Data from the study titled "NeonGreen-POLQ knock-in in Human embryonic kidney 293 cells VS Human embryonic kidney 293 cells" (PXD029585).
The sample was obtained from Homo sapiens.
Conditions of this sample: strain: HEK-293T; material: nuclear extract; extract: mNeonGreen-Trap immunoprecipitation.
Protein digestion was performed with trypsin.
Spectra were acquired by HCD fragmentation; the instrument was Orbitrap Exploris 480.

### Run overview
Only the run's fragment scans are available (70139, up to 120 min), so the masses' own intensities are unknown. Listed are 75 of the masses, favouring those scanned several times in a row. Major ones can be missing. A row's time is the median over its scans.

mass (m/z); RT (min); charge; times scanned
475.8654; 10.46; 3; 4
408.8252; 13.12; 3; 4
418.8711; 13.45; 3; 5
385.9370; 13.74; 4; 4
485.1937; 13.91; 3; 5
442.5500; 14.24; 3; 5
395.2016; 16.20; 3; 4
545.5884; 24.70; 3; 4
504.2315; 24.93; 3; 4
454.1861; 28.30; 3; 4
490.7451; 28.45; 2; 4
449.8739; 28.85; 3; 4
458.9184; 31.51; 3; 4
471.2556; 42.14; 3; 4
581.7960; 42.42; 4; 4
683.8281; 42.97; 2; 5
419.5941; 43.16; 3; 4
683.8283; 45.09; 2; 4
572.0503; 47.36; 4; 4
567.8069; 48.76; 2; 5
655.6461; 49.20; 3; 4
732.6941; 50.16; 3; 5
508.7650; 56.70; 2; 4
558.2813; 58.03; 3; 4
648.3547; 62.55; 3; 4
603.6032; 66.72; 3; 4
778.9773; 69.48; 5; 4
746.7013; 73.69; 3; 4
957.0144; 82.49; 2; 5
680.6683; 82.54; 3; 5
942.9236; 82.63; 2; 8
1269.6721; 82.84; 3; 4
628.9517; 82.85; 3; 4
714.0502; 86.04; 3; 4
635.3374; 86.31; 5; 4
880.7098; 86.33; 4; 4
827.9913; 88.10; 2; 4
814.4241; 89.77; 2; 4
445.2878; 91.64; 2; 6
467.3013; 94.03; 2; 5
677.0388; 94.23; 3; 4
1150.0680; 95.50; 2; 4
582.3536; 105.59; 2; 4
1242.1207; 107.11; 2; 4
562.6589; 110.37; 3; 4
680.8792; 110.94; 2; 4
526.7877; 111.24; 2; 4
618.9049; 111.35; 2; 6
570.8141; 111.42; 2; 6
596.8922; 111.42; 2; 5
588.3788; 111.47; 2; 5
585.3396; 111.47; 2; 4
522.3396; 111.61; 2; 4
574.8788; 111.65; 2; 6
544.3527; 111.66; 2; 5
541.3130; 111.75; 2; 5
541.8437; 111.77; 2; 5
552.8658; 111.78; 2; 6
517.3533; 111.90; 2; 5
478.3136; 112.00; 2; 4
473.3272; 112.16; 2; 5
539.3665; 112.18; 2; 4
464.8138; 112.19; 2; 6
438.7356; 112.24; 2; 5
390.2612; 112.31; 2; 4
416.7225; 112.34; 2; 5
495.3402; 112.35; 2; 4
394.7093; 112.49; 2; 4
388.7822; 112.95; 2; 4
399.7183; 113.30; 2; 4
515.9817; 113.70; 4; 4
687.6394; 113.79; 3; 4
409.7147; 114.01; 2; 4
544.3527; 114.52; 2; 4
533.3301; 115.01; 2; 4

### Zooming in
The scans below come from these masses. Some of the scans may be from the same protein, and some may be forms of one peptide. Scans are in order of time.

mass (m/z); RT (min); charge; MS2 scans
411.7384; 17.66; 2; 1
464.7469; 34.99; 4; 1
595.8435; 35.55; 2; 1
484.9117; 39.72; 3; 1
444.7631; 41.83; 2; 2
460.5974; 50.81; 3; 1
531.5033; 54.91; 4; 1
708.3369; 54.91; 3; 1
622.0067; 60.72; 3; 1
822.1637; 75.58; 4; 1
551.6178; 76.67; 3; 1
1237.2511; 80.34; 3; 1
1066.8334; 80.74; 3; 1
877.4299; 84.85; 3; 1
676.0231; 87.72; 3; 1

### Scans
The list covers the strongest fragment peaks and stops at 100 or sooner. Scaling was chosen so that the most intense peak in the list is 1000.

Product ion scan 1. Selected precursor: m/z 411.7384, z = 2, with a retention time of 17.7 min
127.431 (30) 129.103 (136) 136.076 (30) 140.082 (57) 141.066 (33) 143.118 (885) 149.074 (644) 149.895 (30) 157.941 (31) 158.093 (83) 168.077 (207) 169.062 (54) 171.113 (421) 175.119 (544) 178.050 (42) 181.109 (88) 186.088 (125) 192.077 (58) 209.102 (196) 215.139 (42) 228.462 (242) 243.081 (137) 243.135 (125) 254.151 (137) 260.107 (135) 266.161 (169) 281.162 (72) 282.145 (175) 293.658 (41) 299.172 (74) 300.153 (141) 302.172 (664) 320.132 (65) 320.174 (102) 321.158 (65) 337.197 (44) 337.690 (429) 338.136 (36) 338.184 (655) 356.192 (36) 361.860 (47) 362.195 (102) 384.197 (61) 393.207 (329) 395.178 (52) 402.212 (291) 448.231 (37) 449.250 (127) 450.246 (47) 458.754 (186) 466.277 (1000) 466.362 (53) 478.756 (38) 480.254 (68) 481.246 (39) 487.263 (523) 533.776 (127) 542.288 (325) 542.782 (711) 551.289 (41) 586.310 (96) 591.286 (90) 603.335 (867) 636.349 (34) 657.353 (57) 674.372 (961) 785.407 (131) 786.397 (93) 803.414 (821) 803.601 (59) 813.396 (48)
Best match: not identified

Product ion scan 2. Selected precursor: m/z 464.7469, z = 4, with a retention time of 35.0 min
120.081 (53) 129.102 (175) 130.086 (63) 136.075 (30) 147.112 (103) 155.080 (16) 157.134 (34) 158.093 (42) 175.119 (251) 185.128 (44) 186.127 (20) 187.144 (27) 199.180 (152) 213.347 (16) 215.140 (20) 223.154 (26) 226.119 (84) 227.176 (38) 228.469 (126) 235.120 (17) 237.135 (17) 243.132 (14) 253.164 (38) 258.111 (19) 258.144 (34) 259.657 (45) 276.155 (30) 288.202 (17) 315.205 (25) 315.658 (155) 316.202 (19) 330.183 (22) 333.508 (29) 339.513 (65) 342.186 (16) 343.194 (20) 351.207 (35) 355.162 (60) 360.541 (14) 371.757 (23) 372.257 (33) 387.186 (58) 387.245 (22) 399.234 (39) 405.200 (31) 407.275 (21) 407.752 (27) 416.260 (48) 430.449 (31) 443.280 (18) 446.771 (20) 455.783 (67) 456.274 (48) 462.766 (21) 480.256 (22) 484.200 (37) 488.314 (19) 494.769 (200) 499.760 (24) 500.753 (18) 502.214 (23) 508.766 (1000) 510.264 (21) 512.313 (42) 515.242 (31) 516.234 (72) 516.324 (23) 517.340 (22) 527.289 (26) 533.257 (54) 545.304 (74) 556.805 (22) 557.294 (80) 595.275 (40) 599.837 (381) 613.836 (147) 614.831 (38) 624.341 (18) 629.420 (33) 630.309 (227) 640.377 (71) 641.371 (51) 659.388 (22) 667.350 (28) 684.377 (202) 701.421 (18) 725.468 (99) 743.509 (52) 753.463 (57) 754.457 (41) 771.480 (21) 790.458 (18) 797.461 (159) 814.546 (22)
Best match: LREFEGR[Methyl]GGPLPQEEK
How sure: 50%
Close rivals: LREFE[Methyl]GRGGPLPQEEK, probability 30%
Positional isomers that this scan does not fully resolve.
Protein: pre-mRNA 3' end processing protein WDR33 (WDR33, Q9C0J8), if the peptide is right
Assigned peaks (first sequence): 120.081 immonium F, 129.102 y1-H2O, 130.086 y1-NH3, 147.112 y1, 253.164 b2-NH3, 258.144 y2-H2O, 276.155 y2, 315.658 y5^2, 339.513 b9^3, 342.186 int GR[Methyl]GG, 355.162 int PQE, 387.186 y3-H2O, 399.234 b3, 405.200 y3, 480.256 b8^2, 484.200 int PQEE, 499.760 b9-H2O^2, 508.766 b9^2, 515.242 y4-H2O, 516.234 y4-NH3, 533.257 y4, 557.294 b10^2, 613.836 b11^2, 630.309 y5

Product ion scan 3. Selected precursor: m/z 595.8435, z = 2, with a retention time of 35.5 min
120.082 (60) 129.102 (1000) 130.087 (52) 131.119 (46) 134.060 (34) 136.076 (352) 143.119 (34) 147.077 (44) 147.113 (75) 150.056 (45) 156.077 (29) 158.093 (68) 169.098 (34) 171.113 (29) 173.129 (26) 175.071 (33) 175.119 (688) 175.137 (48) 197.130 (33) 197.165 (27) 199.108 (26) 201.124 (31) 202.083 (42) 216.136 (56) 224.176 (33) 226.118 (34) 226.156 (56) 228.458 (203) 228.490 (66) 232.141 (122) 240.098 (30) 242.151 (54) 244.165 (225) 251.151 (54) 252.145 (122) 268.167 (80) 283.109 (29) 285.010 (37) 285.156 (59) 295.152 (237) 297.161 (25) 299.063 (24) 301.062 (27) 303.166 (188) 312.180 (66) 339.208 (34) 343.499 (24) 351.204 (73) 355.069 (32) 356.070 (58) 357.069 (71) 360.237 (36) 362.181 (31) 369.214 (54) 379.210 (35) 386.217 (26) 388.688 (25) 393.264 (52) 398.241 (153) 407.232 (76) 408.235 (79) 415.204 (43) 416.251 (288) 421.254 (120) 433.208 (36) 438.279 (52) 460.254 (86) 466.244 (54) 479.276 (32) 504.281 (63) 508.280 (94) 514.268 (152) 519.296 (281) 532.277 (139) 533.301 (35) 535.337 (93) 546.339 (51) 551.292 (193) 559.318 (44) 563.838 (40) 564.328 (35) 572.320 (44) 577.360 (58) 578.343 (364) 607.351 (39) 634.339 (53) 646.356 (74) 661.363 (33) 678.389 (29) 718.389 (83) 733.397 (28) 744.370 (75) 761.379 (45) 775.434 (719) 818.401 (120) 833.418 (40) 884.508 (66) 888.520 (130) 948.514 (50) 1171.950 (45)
Best match: SSKIPAVTYPK
How sure: 99%
Protein: tRNA methyltransferase 10 homolog C (TRMT10C, Q7L0Y3)
Assigned peaks: 129.102 y1-H2O, 130.087 y1-NH3, 136.076 immonium Y, 147.077 a2, 147.113 y1, 175.071 b2, 226.156 y2-H2O, 244.165 y2, 268.167 int PAV, 285.156 b3-H2O, 303.166 b3, 369.214 int PAVT, 379.210 y7-H2O^2, 398.241 b4-H2O, 407.232 y3, 416.251 b4, 508.280 y4, 514.268 b10-NH3^2, 532.277 int PAVTY, 607.351 y5, 661.363 y6-NH3, 678.389 y6, 775.434 y7, 888.520 y8

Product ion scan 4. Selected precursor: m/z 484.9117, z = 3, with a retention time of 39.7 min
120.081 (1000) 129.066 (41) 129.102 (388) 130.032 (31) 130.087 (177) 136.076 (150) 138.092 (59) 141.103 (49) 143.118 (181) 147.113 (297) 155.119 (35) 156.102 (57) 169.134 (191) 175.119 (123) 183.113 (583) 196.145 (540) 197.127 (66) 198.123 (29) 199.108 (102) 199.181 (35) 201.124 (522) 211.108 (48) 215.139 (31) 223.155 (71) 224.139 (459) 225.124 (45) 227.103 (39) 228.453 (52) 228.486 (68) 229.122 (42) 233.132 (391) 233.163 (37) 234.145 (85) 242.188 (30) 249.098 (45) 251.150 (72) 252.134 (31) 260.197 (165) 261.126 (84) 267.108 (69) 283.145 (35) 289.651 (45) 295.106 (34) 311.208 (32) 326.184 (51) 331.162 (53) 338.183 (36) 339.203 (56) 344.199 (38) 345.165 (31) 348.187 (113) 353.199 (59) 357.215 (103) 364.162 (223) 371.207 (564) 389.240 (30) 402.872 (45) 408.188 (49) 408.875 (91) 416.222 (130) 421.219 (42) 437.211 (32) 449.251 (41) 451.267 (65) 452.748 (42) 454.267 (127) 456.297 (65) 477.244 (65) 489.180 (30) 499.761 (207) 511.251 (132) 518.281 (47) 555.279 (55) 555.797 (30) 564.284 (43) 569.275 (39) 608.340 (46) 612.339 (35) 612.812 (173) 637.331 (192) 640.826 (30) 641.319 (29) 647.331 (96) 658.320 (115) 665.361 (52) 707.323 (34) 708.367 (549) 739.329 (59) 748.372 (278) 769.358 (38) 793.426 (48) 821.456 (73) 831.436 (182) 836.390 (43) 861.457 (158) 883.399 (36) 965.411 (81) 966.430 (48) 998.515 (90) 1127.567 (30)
Best match: EVPEHITEEELK
How sure: 99%
Protein: tRNA methyltransferase 10 homolog C (TRMT10C, Q7L0Y3)
Assigned peaks: 129.102 y1-H2O, 130.087 y1-NH3, 147.113 y1, 201.124 a2, 211.108 b2-H2O, 260.197 y2, 364.162 int PEH, 389.240 y3, 408.875 y10^3, 477.244 int PEHI, 489.180 int TEEE, 499.761 y8^2, 518.281 y4, 555.279 y9-H2O^2, 564.284 y9^2, 612.812 y10^2, 647.331 y5, 748.372 y6, 861.457 y7, 998.515 y8, 1127.567 y9
Apparently also in the isolation window: KLDPPGGQFYNSK (3+), giving 234.145 y2, 242.188 b2, 348.187 y3, 357.215 b3, 454.267 b4, 511.251 y4, 608.340 b6, 658.320 y5, 665.361 b7, 793.426 b8

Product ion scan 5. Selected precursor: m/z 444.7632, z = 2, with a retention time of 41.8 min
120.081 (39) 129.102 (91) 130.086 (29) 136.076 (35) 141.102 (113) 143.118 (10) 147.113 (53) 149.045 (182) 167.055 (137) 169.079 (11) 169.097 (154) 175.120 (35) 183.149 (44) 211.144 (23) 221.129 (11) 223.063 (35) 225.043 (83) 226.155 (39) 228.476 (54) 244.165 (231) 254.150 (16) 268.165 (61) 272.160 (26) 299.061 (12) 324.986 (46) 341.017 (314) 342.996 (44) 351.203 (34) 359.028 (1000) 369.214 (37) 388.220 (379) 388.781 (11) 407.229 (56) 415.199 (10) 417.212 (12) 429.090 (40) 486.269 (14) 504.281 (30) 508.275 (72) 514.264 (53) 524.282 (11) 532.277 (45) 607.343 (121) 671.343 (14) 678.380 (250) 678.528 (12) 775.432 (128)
Compared with scan 3, this peptide measures about 302.16 Da lighter. Shared peaks include that scan's y1, y2, y3, y4, y5, y6 and y7.
Best match: IPAVTYPK
How sure: 99%
Protein: tRNA methyltransferase 10 homolog C (TRMT10C, Q7L0Y3)
Assigned peaks: 129.102 y1-H2O, 130.086 y1-NH3, 136.076 immonium Y, 147.113 y1, 183.149 a2, 211.144 b2, 226.155 y2-H2O, 244.165 y2, 254.150 int AVT-H2O, 268.165 int PAV, 272.160 int AVT, 369.214 int PAVT, 388.220 y7^2, 407.229 y3, 508.275 y4, 532.277 int PAVTY, 607.343 y5, 678.380 y6, 775.432 y7

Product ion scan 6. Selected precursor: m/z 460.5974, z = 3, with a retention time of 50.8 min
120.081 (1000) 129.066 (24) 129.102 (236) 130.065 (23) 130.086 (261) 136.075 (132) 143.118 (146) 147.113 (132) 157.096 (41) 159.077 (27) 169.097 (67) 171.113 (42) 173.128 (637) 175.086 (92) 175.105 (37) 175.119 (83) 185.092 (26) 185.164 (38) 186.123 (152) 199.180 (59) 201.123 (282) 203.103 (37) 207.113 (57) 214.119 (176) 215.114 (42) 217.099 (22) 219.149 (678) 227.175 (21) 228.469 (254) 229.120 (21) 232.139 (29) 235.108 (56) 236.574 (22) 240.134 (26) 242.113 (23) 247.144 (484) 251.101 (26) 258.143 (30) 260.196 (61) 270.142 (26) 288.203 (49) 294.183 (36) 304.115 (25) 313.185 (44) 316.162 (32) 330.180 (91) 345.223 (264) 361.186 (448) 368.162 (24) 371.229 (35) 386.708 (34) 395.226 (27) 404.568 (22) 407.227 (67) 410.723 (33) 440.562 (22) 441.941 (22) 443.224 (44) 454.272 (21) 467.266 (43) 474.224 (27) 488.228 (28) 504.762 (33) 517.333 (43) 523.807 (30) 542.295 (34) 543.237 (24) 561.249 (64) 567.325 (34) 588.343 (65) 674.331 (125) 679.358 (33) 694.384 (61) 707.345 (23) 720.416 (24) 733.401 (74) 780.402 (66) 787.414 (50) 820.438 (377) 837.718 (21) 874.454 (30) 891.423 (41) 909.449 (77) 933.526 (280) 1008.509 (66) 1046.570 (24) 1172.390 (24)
Best match: VFSIISSEKELK
How sure: 99%
Protein: Nuclear valosin-containing protein-like (NVL, O15381)
Assigned peaks: 120.081 immonium F, 129.102 y1-H2O, 130.086 y1-NH3, 147.113 y1, 173.128 int SI-CO, 199.180 int II-CO, 201.123 int SI, 207.113 int FS-CO, 217.099 int FS-H2O, 219.149 a2, 227.175 int II, 235.108 int FS, 240.134 int EK-H2O, 247.144 b2, 258.143 int EK, 260.196 y2, 304.115 int SSE, 316.162 b3-H2O, 371.229 y3-H2O, 410.723 y7^2, 467.266 y8^2, 517.333 y4, 523.807 y9^2, 567.325 y10^2, 733.401 y6, 820.438 y7, 933.526 y8
Apparently also in the isolation window: TTGIVETHFTFK (3+), giving 203.103 b2, 294.183 y2, 395.226 y3, 542.295 y4, 679.358 y5, 780.402 y6, 909.449 y7, 1008.509 y8

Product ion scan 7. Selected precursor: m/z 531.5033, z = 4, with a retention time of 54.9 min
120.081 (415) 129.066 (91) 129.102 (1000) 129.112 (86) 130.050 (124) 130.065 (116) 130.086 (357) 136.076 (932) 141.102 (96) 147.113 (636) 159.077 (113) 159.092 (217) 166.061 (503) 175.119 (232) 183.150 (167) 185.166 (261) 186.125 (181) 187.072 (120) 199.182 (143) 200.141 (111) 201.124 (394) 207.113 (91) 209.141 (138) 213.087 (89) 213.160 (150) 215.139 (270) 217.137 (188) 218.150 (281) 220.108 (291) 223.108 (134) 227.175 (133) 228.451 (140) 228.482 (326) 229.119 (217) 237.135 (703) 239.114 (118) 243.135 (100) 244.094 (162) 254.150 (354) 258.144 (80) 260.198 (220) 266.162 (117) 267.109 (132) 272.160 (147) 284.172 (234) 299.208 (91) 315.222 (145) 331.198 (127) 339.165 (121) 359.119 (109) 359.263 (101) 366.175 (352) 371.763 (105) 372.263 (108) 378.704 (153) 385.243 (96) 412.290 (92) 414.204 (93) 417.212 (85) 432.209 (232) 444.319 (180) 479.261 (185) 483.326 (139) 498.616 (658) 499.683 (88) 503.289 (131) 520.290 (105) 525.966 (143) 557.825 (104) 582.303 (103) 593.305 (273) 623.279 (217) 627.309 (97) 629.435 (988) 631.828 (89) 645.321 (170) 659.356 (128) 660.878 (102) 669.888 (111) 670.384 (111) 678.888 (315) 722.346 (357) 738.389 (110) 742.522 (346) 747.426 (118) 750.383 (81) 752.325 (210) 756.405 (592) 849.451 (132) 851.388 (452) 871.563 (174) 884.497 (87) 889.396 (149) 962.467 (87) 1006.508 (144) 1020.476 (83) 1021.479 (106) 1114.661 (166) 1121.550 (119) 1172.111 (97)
Best match: KESSVGGEDLDSYPDFLHK
How sure: 99%
Protein: Zinc finger protein 644 (ZNF644, Q9H582)
Assigned peaks: 120.081 immonium F, 129.102 y1-H2O, 130.086 y1-NH3, 136.076 immonium Y, 147.113 y1, 244.094 int GGE, 258.144 b2, 266.162 y2-H2O, 284.172 y2, 359.119 int GGED, 378.704 y6^2, 414.204 b4-H2O, 432.209 b4, 627.309 b7-H2O, 645.321 b7, 659.356 y5, 738.389 y6-H2O, 756.405 y6, 889.396 b9, 1006.508 y8
Apparently also in the isolation window: VHELNEEIGKLLAK (3+), giving 218.150 y2, 237.135 b2, 366.175 b3, 444.319 y4, 479.261 b4, 593.305 b5, 629.435 y6, 722.346 b6, 742.522 y7, 851.388 b7, 871.563 y8

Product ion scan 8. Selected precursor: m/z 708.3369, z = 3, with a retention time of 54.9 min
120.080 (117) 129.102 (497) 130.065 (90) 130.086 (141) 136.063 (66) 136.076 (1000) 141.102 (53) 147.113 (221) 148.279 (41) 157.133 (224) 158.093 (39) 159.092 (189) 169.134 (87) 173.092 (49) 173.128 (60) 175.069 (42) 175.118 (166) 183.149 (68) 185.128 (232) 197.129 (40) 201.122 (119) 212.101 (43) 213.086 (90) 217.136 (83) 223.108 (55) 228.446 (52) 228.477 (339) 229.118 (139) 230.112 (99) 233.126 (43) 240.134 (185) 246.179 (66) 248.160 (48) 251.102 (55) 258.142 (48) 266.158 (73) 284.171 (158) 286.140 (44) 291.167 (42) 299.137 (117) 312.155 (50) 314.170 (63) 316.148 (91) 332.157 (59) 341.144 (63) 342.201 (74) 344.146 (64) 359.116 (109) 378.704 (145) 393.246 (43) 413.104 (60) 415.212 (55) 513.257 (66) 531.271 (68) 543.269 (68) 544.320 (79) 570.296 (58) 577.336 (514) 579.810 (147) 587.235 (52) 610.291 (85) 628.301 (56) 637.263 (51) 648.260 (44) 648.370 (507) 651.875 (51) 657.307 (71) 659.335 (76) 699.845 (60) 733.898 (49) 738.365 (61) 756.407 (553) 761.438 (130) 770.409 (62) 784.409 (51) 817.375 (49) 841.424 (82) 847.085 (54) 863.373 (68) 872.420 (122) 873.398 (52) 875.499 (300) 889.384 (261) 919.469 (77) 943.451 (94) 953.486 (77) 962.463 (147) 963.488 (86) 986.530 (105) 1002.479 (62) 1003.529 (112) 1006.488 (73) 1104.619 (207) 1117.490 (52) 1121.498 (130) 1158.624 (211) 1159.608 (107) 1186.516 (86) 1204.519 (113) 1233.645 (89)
Same neutral mass as scan 7, at another charge and at about the same time. The peaks in common include that scan's b2, b9, y1, y2, y6, y6^2 and y8.
Best match: KESSVGGEDLDSYPDFLHK
How sure: 99%
Protein: Zinc finger protein 644 (ZNF644, Q9H582)
Assigned peaks: 120.080 immonium F, 129.102 y1-H2O, 130.086 y1-NH3, 136.076 immonium Y, 147.113 y1, 173.092 b3^2, 240.134 b2-H2O, 258.142 b2, 266.158 y2-H2O, 284.171 y2, 286.140 b6-NH3^2, 316.148 int LDS, 359.116 int GGED, 378.704 y6^2, 513.257 b5-H2O, 531.271 b5, 544.320 y4, 570.296 b6-H2O, 610.291 int PDFLH, 628.301 b7-NH3, 659.335 y5, 756.407 y6, 889.384 b9, 919.469 y7, 1002.479 b10, 1006.488 y8, 1117.490 b11, 1121.498 y9, 1186.516 b12-H2O, 1204.519 b12

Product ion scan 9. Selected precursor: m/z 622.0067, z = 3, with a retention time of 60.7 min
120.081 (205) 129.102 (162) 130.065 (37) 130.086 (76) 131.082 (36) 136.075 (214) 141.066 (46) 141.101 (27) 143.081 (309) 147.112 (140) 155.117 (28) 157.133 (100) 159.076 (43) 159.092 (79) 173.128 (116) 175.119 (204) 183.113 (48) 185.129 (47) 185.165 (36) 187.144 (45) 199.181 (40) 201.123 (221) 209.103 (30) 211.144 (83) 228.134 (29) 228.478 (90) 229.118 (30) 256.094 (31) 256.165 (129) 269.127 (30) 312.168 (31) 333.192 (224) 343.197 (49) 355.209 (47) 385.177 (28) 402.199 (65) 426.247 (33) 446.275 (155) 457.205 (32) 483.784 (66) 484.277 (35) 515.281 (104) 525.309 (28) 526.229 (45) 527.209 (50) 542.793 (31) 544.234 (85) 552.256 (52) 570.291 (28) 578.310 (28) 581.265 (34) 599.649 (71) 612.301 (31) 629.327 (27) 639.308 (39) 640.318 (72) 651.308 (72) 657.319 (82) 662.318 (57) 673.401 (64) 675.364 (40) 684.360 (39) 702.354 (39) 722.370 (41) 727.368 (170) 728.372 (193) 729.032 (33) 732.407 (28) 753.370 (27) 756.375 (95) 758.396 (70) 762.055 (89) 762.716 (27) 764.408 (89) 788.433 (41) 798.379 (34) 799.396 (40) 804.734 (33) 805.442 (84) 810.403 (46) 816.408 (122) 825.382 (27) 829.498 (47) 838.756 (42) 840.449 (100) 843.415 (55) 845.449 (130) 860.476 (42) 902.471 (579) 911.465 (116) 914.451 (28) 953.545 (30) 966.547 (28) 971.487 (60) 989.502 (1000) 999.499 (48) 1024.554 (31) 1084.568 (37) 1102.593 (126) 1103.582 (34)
Best match: ASQHQVLFLLSDVAHAK
How sure: 99%
Protein: Zinc finger protein 644 (ZNF644, Q9H582)
Assigned peaks: 120.081 immonium F, 129.102 y1-H2O, 130.086 y1-NH3, 131.082 a2, 141.066 b2-H2O, 147.112 y1, 159.076 b2, 201.123 y2-NH3, 269.127 b3-H2O, 355.209 y3, 426.247 y4, 525.309 y5, 552.256 b5, 727.368 y7, 764.408 b7, 840.449 y8, 911.465 b8, 953.545 y9, 1024.554 b9

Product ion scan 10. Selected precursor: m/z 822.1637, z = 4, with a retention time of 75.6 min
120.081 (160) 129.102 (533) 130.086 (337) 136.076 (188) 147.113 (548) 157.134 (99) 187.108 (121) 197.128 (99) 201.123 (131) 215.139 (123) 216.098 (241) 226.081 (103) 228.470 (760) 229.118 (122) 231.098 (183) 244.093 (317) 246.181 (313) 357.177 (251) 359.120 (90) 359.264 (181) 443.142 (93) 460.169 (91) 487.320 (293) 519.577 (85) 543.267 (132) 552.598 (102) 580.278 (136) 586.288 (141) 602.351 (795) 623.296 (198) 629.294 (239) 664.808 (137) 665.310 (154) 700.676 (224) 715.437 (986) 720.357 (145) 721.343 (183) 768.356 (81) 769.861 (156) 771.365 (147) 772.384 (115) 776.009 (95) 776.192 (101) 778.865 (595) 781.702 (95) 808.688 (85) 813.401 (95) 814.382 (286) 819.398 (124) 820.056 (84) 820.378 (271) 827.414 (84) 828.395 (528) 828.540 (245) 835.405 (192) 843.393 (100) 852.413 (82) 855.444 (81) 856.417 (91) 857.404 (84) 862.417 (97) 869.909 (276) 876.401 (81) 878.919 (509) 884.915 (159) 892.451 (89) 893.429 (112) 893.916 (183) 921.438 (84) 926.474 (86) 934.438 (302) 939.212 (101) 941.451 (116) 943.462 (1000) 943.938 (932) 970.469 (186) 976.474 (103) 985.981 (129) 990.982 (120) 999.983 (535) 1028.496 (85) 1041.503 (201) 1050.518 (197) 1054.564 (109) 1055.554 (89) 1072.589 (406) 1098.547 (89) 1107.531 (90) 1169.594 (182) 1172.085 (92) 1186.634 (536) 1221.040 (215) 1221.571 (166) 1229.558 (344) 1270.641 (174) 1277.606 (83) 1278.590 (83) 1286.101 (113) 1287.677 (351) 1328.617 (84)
Best match: TDKPRQEDKDDLDVTELTNEDLLDQLVK
How sure: 99%
Protein: Lamina-associated polypeptide 2, isoforms beta/gamma (TMPO, P42167)
Assigned peaks: 129.102 y1-H2O, 130.086 y1-NH3, 147.113 y1, 197.128 int LT-H2O, 201.123 int VT, 215.139 int LT, 216.098 int TN, 226.081 int NE-H2O, 229.118 int DL, 231.098 int TE, 244.093 int NE, 246.181 y2, 357.177 int LDQ, 359.120 int NED, 359.264 y3, 460.169 int TNED, 487.320 y4, 519.577 b13^3, 552.598 b14^3, 586.288 b15^3, 602.351 y5, 629.294 b16^3, 664.808 b11^2, 665.310 b11^2 isotope, 700.676 b18^3, 715.437 y6, 721.343 b12^2, 769.861 b13-H2O^2, 778.865 b13^2, 781.702 b20^3, 819.398 b14-H2O^2, 820.056 b21^3, 828.395 b14^2, 855.444 b7, 869.909 b15-H2O^2, 878.919 b15^2, 934.438 b16-H2O^2, 970.469 b8, 976.474 b25^3, 990.982 b17-H2O^2, 999.983 b17^2, 1041.503 b18-H2O^2, 1050.518 b18^2, 1054.564 y9-H2O, 1055.554 y9-NH3, 1072.589 y9, 1098.547 b9, 1107.531 b19^2, 1169.594 y10-NH3, 1186.634 y10, 1221.040 b21-NH3^2, 1229.558 b21^2, 1270.641 y11-NH3, 1277.606 b22-NH3^2, 1286.101 b22^2, 1287.677 y11, 1328.617 b11

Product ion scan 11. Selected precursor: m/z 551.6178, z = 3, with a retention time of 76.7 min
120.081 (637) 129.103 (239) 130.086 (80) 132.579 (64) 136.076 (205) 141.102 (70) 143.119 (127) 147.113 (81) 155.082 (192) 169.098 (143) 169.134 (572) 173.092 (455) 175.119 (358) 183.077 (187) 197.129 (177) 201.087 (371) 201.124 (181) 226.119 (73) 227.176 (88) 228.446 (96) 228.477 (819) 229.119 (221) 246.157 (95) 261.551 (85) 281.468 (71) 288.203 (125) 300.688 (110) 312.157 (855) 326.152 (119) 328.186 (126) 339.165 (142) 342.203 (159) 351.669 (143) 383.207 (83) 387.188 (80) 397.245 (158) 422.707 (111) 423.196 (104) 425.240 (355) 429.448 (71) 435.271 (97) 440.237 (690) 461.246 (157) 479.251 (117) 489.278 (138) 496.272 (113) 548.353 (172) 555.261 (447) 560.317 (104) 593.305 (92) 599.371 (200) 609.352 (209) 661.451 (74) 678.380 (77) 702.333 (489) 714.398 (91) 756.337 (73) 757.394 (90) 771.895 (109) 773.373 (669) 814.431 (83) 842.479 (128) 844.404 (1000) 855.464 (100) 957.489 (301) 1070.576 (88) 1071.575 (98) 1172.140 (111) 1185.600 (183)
Best match: EAAPVDLLAAFDGHAR
How sure: 99%
Protein: Inositol 1,4,5-trisphosphate receptor-interacting protein-like 2 (ITPRIPL2, Q3MIP1)
Assigned peaks: 120.081 immonium F, 141.102 int AP-CO, 169.098 int AP, 169.134 int PV-CO, 173.092 a2, 175.119 y1, 183.077 b2-H2O, 197.129 int PV, 201.087 b2, 201.124 int DL-CO, 227.176 int LL, 229.119 int DL, 246.157 y2, 312.157 int PVD, 328.186 int VDL, 342.203 int DLL, 351.669 y6^2, 387.188 y7^2, 422.707 y8^2, 425.240 int PVDL, 440.237 y4, 461.246 y13^3, 479.251 y9^2, 555.261 y5, 593.305 y11^2, 702.333 y6, 756.337 y7-NH3, 773.373 y7, 844.404 y8, 957.489 y9, 1070.576 y10, 1071.575 y10 isotope, 1185.600 y11

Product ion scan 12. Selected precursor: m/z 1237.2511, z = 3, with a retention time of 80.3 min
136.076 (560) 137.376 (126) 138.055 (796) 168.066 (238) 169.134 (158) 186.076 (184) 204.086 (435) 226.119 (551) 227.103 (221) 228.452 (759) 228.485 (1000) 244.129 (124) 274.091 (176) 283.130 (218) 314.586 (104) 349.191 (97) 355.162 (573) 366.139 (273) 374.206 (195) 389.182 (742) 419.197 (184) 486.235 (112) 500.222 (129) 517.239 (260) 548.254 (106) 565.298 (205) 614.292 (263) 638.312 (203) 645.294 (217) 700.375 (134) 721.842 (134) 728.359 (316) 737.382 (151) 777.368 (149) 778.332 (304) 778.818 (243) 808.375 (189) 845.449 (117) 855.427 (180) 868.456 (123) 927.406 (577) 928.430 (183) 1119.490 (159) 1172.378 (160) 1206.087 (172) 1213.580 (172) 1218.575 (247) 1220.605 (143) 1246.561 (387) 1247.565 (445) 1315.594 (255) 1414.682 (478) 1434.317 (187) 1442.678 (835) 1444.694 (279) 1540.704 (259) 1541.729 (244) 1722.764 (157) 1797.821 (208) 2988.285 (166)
Best match: no confident match

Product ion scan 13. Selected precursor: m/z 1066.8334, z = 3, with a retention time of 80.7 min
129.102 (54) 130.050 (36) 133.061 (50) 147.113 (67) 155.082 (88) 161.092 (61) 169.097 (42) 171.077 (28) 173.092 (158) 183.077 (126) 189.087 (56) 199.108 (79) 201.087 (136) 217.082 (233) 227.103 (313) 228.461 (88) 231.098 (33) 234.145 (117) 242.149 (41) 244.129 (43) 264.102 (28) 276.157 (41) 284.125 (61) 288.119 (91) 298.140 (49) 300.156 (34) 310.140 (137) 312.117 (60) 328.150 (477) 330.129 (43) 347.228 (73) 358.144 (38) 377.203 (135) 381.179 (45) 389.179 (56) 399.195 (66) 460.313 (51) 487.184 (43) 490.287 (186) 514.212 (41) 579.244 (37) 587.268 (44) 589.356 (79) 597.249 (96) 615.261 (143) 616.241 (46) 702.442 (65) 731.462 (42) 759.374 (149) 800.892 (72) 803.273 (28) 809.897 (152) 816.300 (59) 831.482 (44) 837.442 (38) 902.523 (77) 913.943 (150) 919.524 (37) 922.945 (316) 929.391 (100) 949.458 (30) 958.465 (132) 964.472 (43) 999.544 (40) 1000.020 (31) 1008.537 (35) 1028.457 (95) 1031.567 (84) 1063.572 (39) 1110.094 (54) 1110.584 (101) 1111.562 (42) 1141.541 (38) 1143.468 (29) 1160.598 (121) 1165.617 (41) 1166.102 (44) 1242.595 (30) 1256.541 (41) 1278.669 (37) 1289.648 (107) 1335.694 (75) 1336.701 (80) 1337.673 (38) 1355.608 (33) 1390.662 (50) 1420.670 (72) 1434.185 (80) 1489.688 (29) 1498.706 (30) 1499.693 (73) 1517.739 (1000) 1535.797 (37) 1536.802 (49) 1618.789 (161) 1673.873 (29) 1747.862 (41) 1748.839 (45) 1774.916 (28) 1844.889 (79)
Best match: EAESCDCLQGFQLTHSLGGGTGSGMGTLLISK isolated at M+1
How sure: 40%
Close rivals: EAESCDCLQGFQ[Deamidated]LTHSLGGGTGSGMGTLLISK, probability 20%; EAESCDCLQ[Deamidated]GFQLTHSLGGGTGSGMGTLLISK, probability 15%
Protein: Tubulin beta chain (TUBB, P07437) (or a close relative), if the peptide is right
Assigned peaks (first sequence): 129.102 y1-H2O, 147.113 y1, 173.092 a2, 183.077 b2-H2O, 201.087 b2, 234.145 y2, 312.117 b3-H2O, 330.129 b3, 347.228 y3, 460.313 y4, 731.462 y7, 919.524 y9, 1063.572 y11, 1278.669 y14, 1335.694 y15, 1336.701 y15 isotope, 1535.797 y17, 1536.802 y17 isotope

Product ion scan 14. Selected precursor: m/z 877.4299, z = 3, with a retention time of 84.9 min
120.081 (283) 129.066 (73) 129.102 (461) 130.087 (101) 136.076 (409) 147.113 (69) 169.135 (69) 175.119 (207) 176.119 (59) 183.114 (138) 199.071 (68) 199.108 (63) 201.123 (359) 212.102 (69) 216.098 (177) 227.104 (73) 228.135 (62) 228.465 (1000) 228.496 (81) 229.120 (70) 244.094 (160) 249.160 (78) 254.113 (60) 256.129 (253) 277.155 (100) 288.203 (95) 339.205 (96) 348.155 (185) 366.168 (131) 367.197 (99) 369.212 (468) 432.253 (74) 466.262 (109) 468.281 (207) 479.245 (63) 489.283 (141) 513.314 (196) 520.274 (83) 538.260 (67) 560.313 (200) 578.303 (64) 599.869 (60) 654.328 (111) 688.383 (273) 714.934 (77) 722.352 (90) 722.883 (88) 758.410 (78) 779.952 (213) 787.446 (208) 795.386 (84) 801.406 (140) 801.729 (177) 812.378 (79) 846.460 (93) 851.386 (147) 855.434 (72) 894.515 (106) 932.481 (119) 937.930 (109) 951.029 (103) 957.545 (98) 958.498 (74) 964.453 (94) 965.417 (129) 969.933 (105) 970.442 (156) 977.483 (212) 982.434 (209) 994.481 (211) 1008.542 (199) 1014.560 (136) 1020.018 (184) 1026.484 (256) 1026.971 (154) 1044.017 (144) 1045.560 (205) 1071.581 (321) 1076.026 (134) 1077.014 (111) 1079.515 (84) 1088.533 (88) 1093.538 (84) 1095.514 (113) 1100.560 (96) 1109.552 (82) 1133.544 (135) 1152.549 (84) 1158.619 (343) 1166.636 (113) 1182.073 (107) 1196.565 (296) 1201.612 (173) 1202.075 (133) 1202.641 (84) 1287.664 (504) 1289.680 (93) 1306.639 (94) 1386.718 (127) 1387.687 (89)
Best match: EVPEHITEEELKTLMECVSNTAK
How sure: 90%
Protein: tRNA methyltransferase 10 homolog C (TRMT10C, Q7L0Y3)
Assigned peaks: 129.102 y1-H2O, 130.087 y1-NH3, 147.113 y1, 201.123 a2, 229.120 b2, 520.274 y5, 654.328 y12-NH3^2, 722.352 y7, 851.386 y8, 965.417 y9-NH3, 982.434 y9, 1020.018 y18^2, 1079.515 y19-H2O^2, 1088.533 y19^2, 1095.514 y10, 1196.565 y11, 1306.639 b11

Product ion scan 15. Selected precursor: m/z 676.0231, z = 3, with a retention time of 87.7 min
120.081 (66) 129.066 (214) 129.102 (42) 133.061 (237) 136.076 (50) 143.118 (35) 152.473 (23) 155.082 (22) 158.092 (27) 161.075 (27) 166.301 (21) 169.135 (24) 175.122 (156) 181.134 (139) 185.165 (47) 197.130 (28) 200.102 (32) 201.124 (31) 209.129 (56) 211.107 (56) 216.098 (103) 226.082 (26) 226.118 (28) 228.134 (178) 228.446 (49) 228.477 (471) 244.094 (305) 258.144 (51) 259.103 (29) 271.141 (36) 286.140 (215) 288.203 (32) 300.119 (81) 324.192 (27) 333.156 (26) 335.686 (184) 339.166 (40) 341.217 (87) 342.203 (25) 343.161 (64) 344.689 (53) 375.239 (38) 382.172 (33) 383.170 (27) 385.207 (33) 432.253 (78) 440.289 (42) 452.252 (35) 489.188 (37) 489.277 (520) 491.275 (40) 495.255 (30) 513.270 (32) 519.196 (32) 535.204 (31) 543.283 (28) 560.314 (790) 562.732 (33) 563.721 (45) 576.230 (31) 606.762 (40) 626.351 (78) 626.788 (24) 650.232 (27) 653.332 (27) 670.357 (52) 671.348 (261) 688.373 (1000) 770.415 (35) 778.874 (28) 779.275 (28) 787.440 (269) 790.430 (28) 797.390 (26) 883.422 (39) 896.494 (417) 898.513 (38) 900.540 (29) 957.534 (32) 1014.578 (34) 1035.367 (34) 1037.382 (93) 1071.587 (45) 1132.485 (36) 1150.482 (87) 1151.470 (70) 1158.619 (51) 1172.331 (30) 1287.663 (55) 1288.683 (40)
Best match: no reliable match

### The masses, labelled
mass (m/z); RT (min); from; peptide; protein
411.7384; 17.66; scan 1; unknown; -
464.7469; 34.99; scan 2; LREFEGR[Methyl]GGPLPQEEK (uncertain); WDR33, if the peptide is right
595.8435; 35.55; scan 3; SSKIPAVTYPK; TRMT10C
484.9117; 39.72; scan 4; EVPEHITEEELK; TRMT10C
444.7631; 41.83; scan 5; IPAVTYPK; TRMT10C
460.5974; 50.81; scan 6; VFSIISSEKELK; NVL
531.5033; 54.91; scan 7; KESSVGGEDLDSYPDFLHK; ZNF644
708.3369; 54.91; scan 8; KESSVGGEDLDSYPDFLHK; ZNF644
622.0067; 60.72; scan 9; ASQHQVLFLLSDVAHAK; ZNF644
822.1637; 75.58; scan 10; TDKPRQEDKDDLDVTELTNEDLLDQLVK; TMPO
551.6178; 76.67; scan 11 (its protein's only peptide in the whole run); EAAPVDLLAAFDGHAR; ITPRIPL2 (rests on one peptide)
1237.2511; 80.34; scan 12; unknown; -
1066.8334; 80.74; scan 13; EAESCDCLQGFQLTHSLGGGTGSGMGTLLISK isolated at M+1 (only a guess); TUBB (or a close relative), if the peptide is right
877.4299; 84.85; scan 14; EVPEHITEEELKTLMECVSNTAK; TRMT10C
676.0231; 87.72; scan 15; unknown; -

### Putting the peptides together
- Scans 3, 4, 5 and 14: 4 peptides of tRNA methyltransferase 10 homolog C (TRMT10C, Q7L0Y3). These scans cover residues 41-51 and 107-129 of its 403 residues.
- Scans 7, 8 and 9: 2 peptides of Zinc finger protein 644 (ZNF644, Q9H582). These scans cover residues 169-185 and 817-835 of its 1327 residues.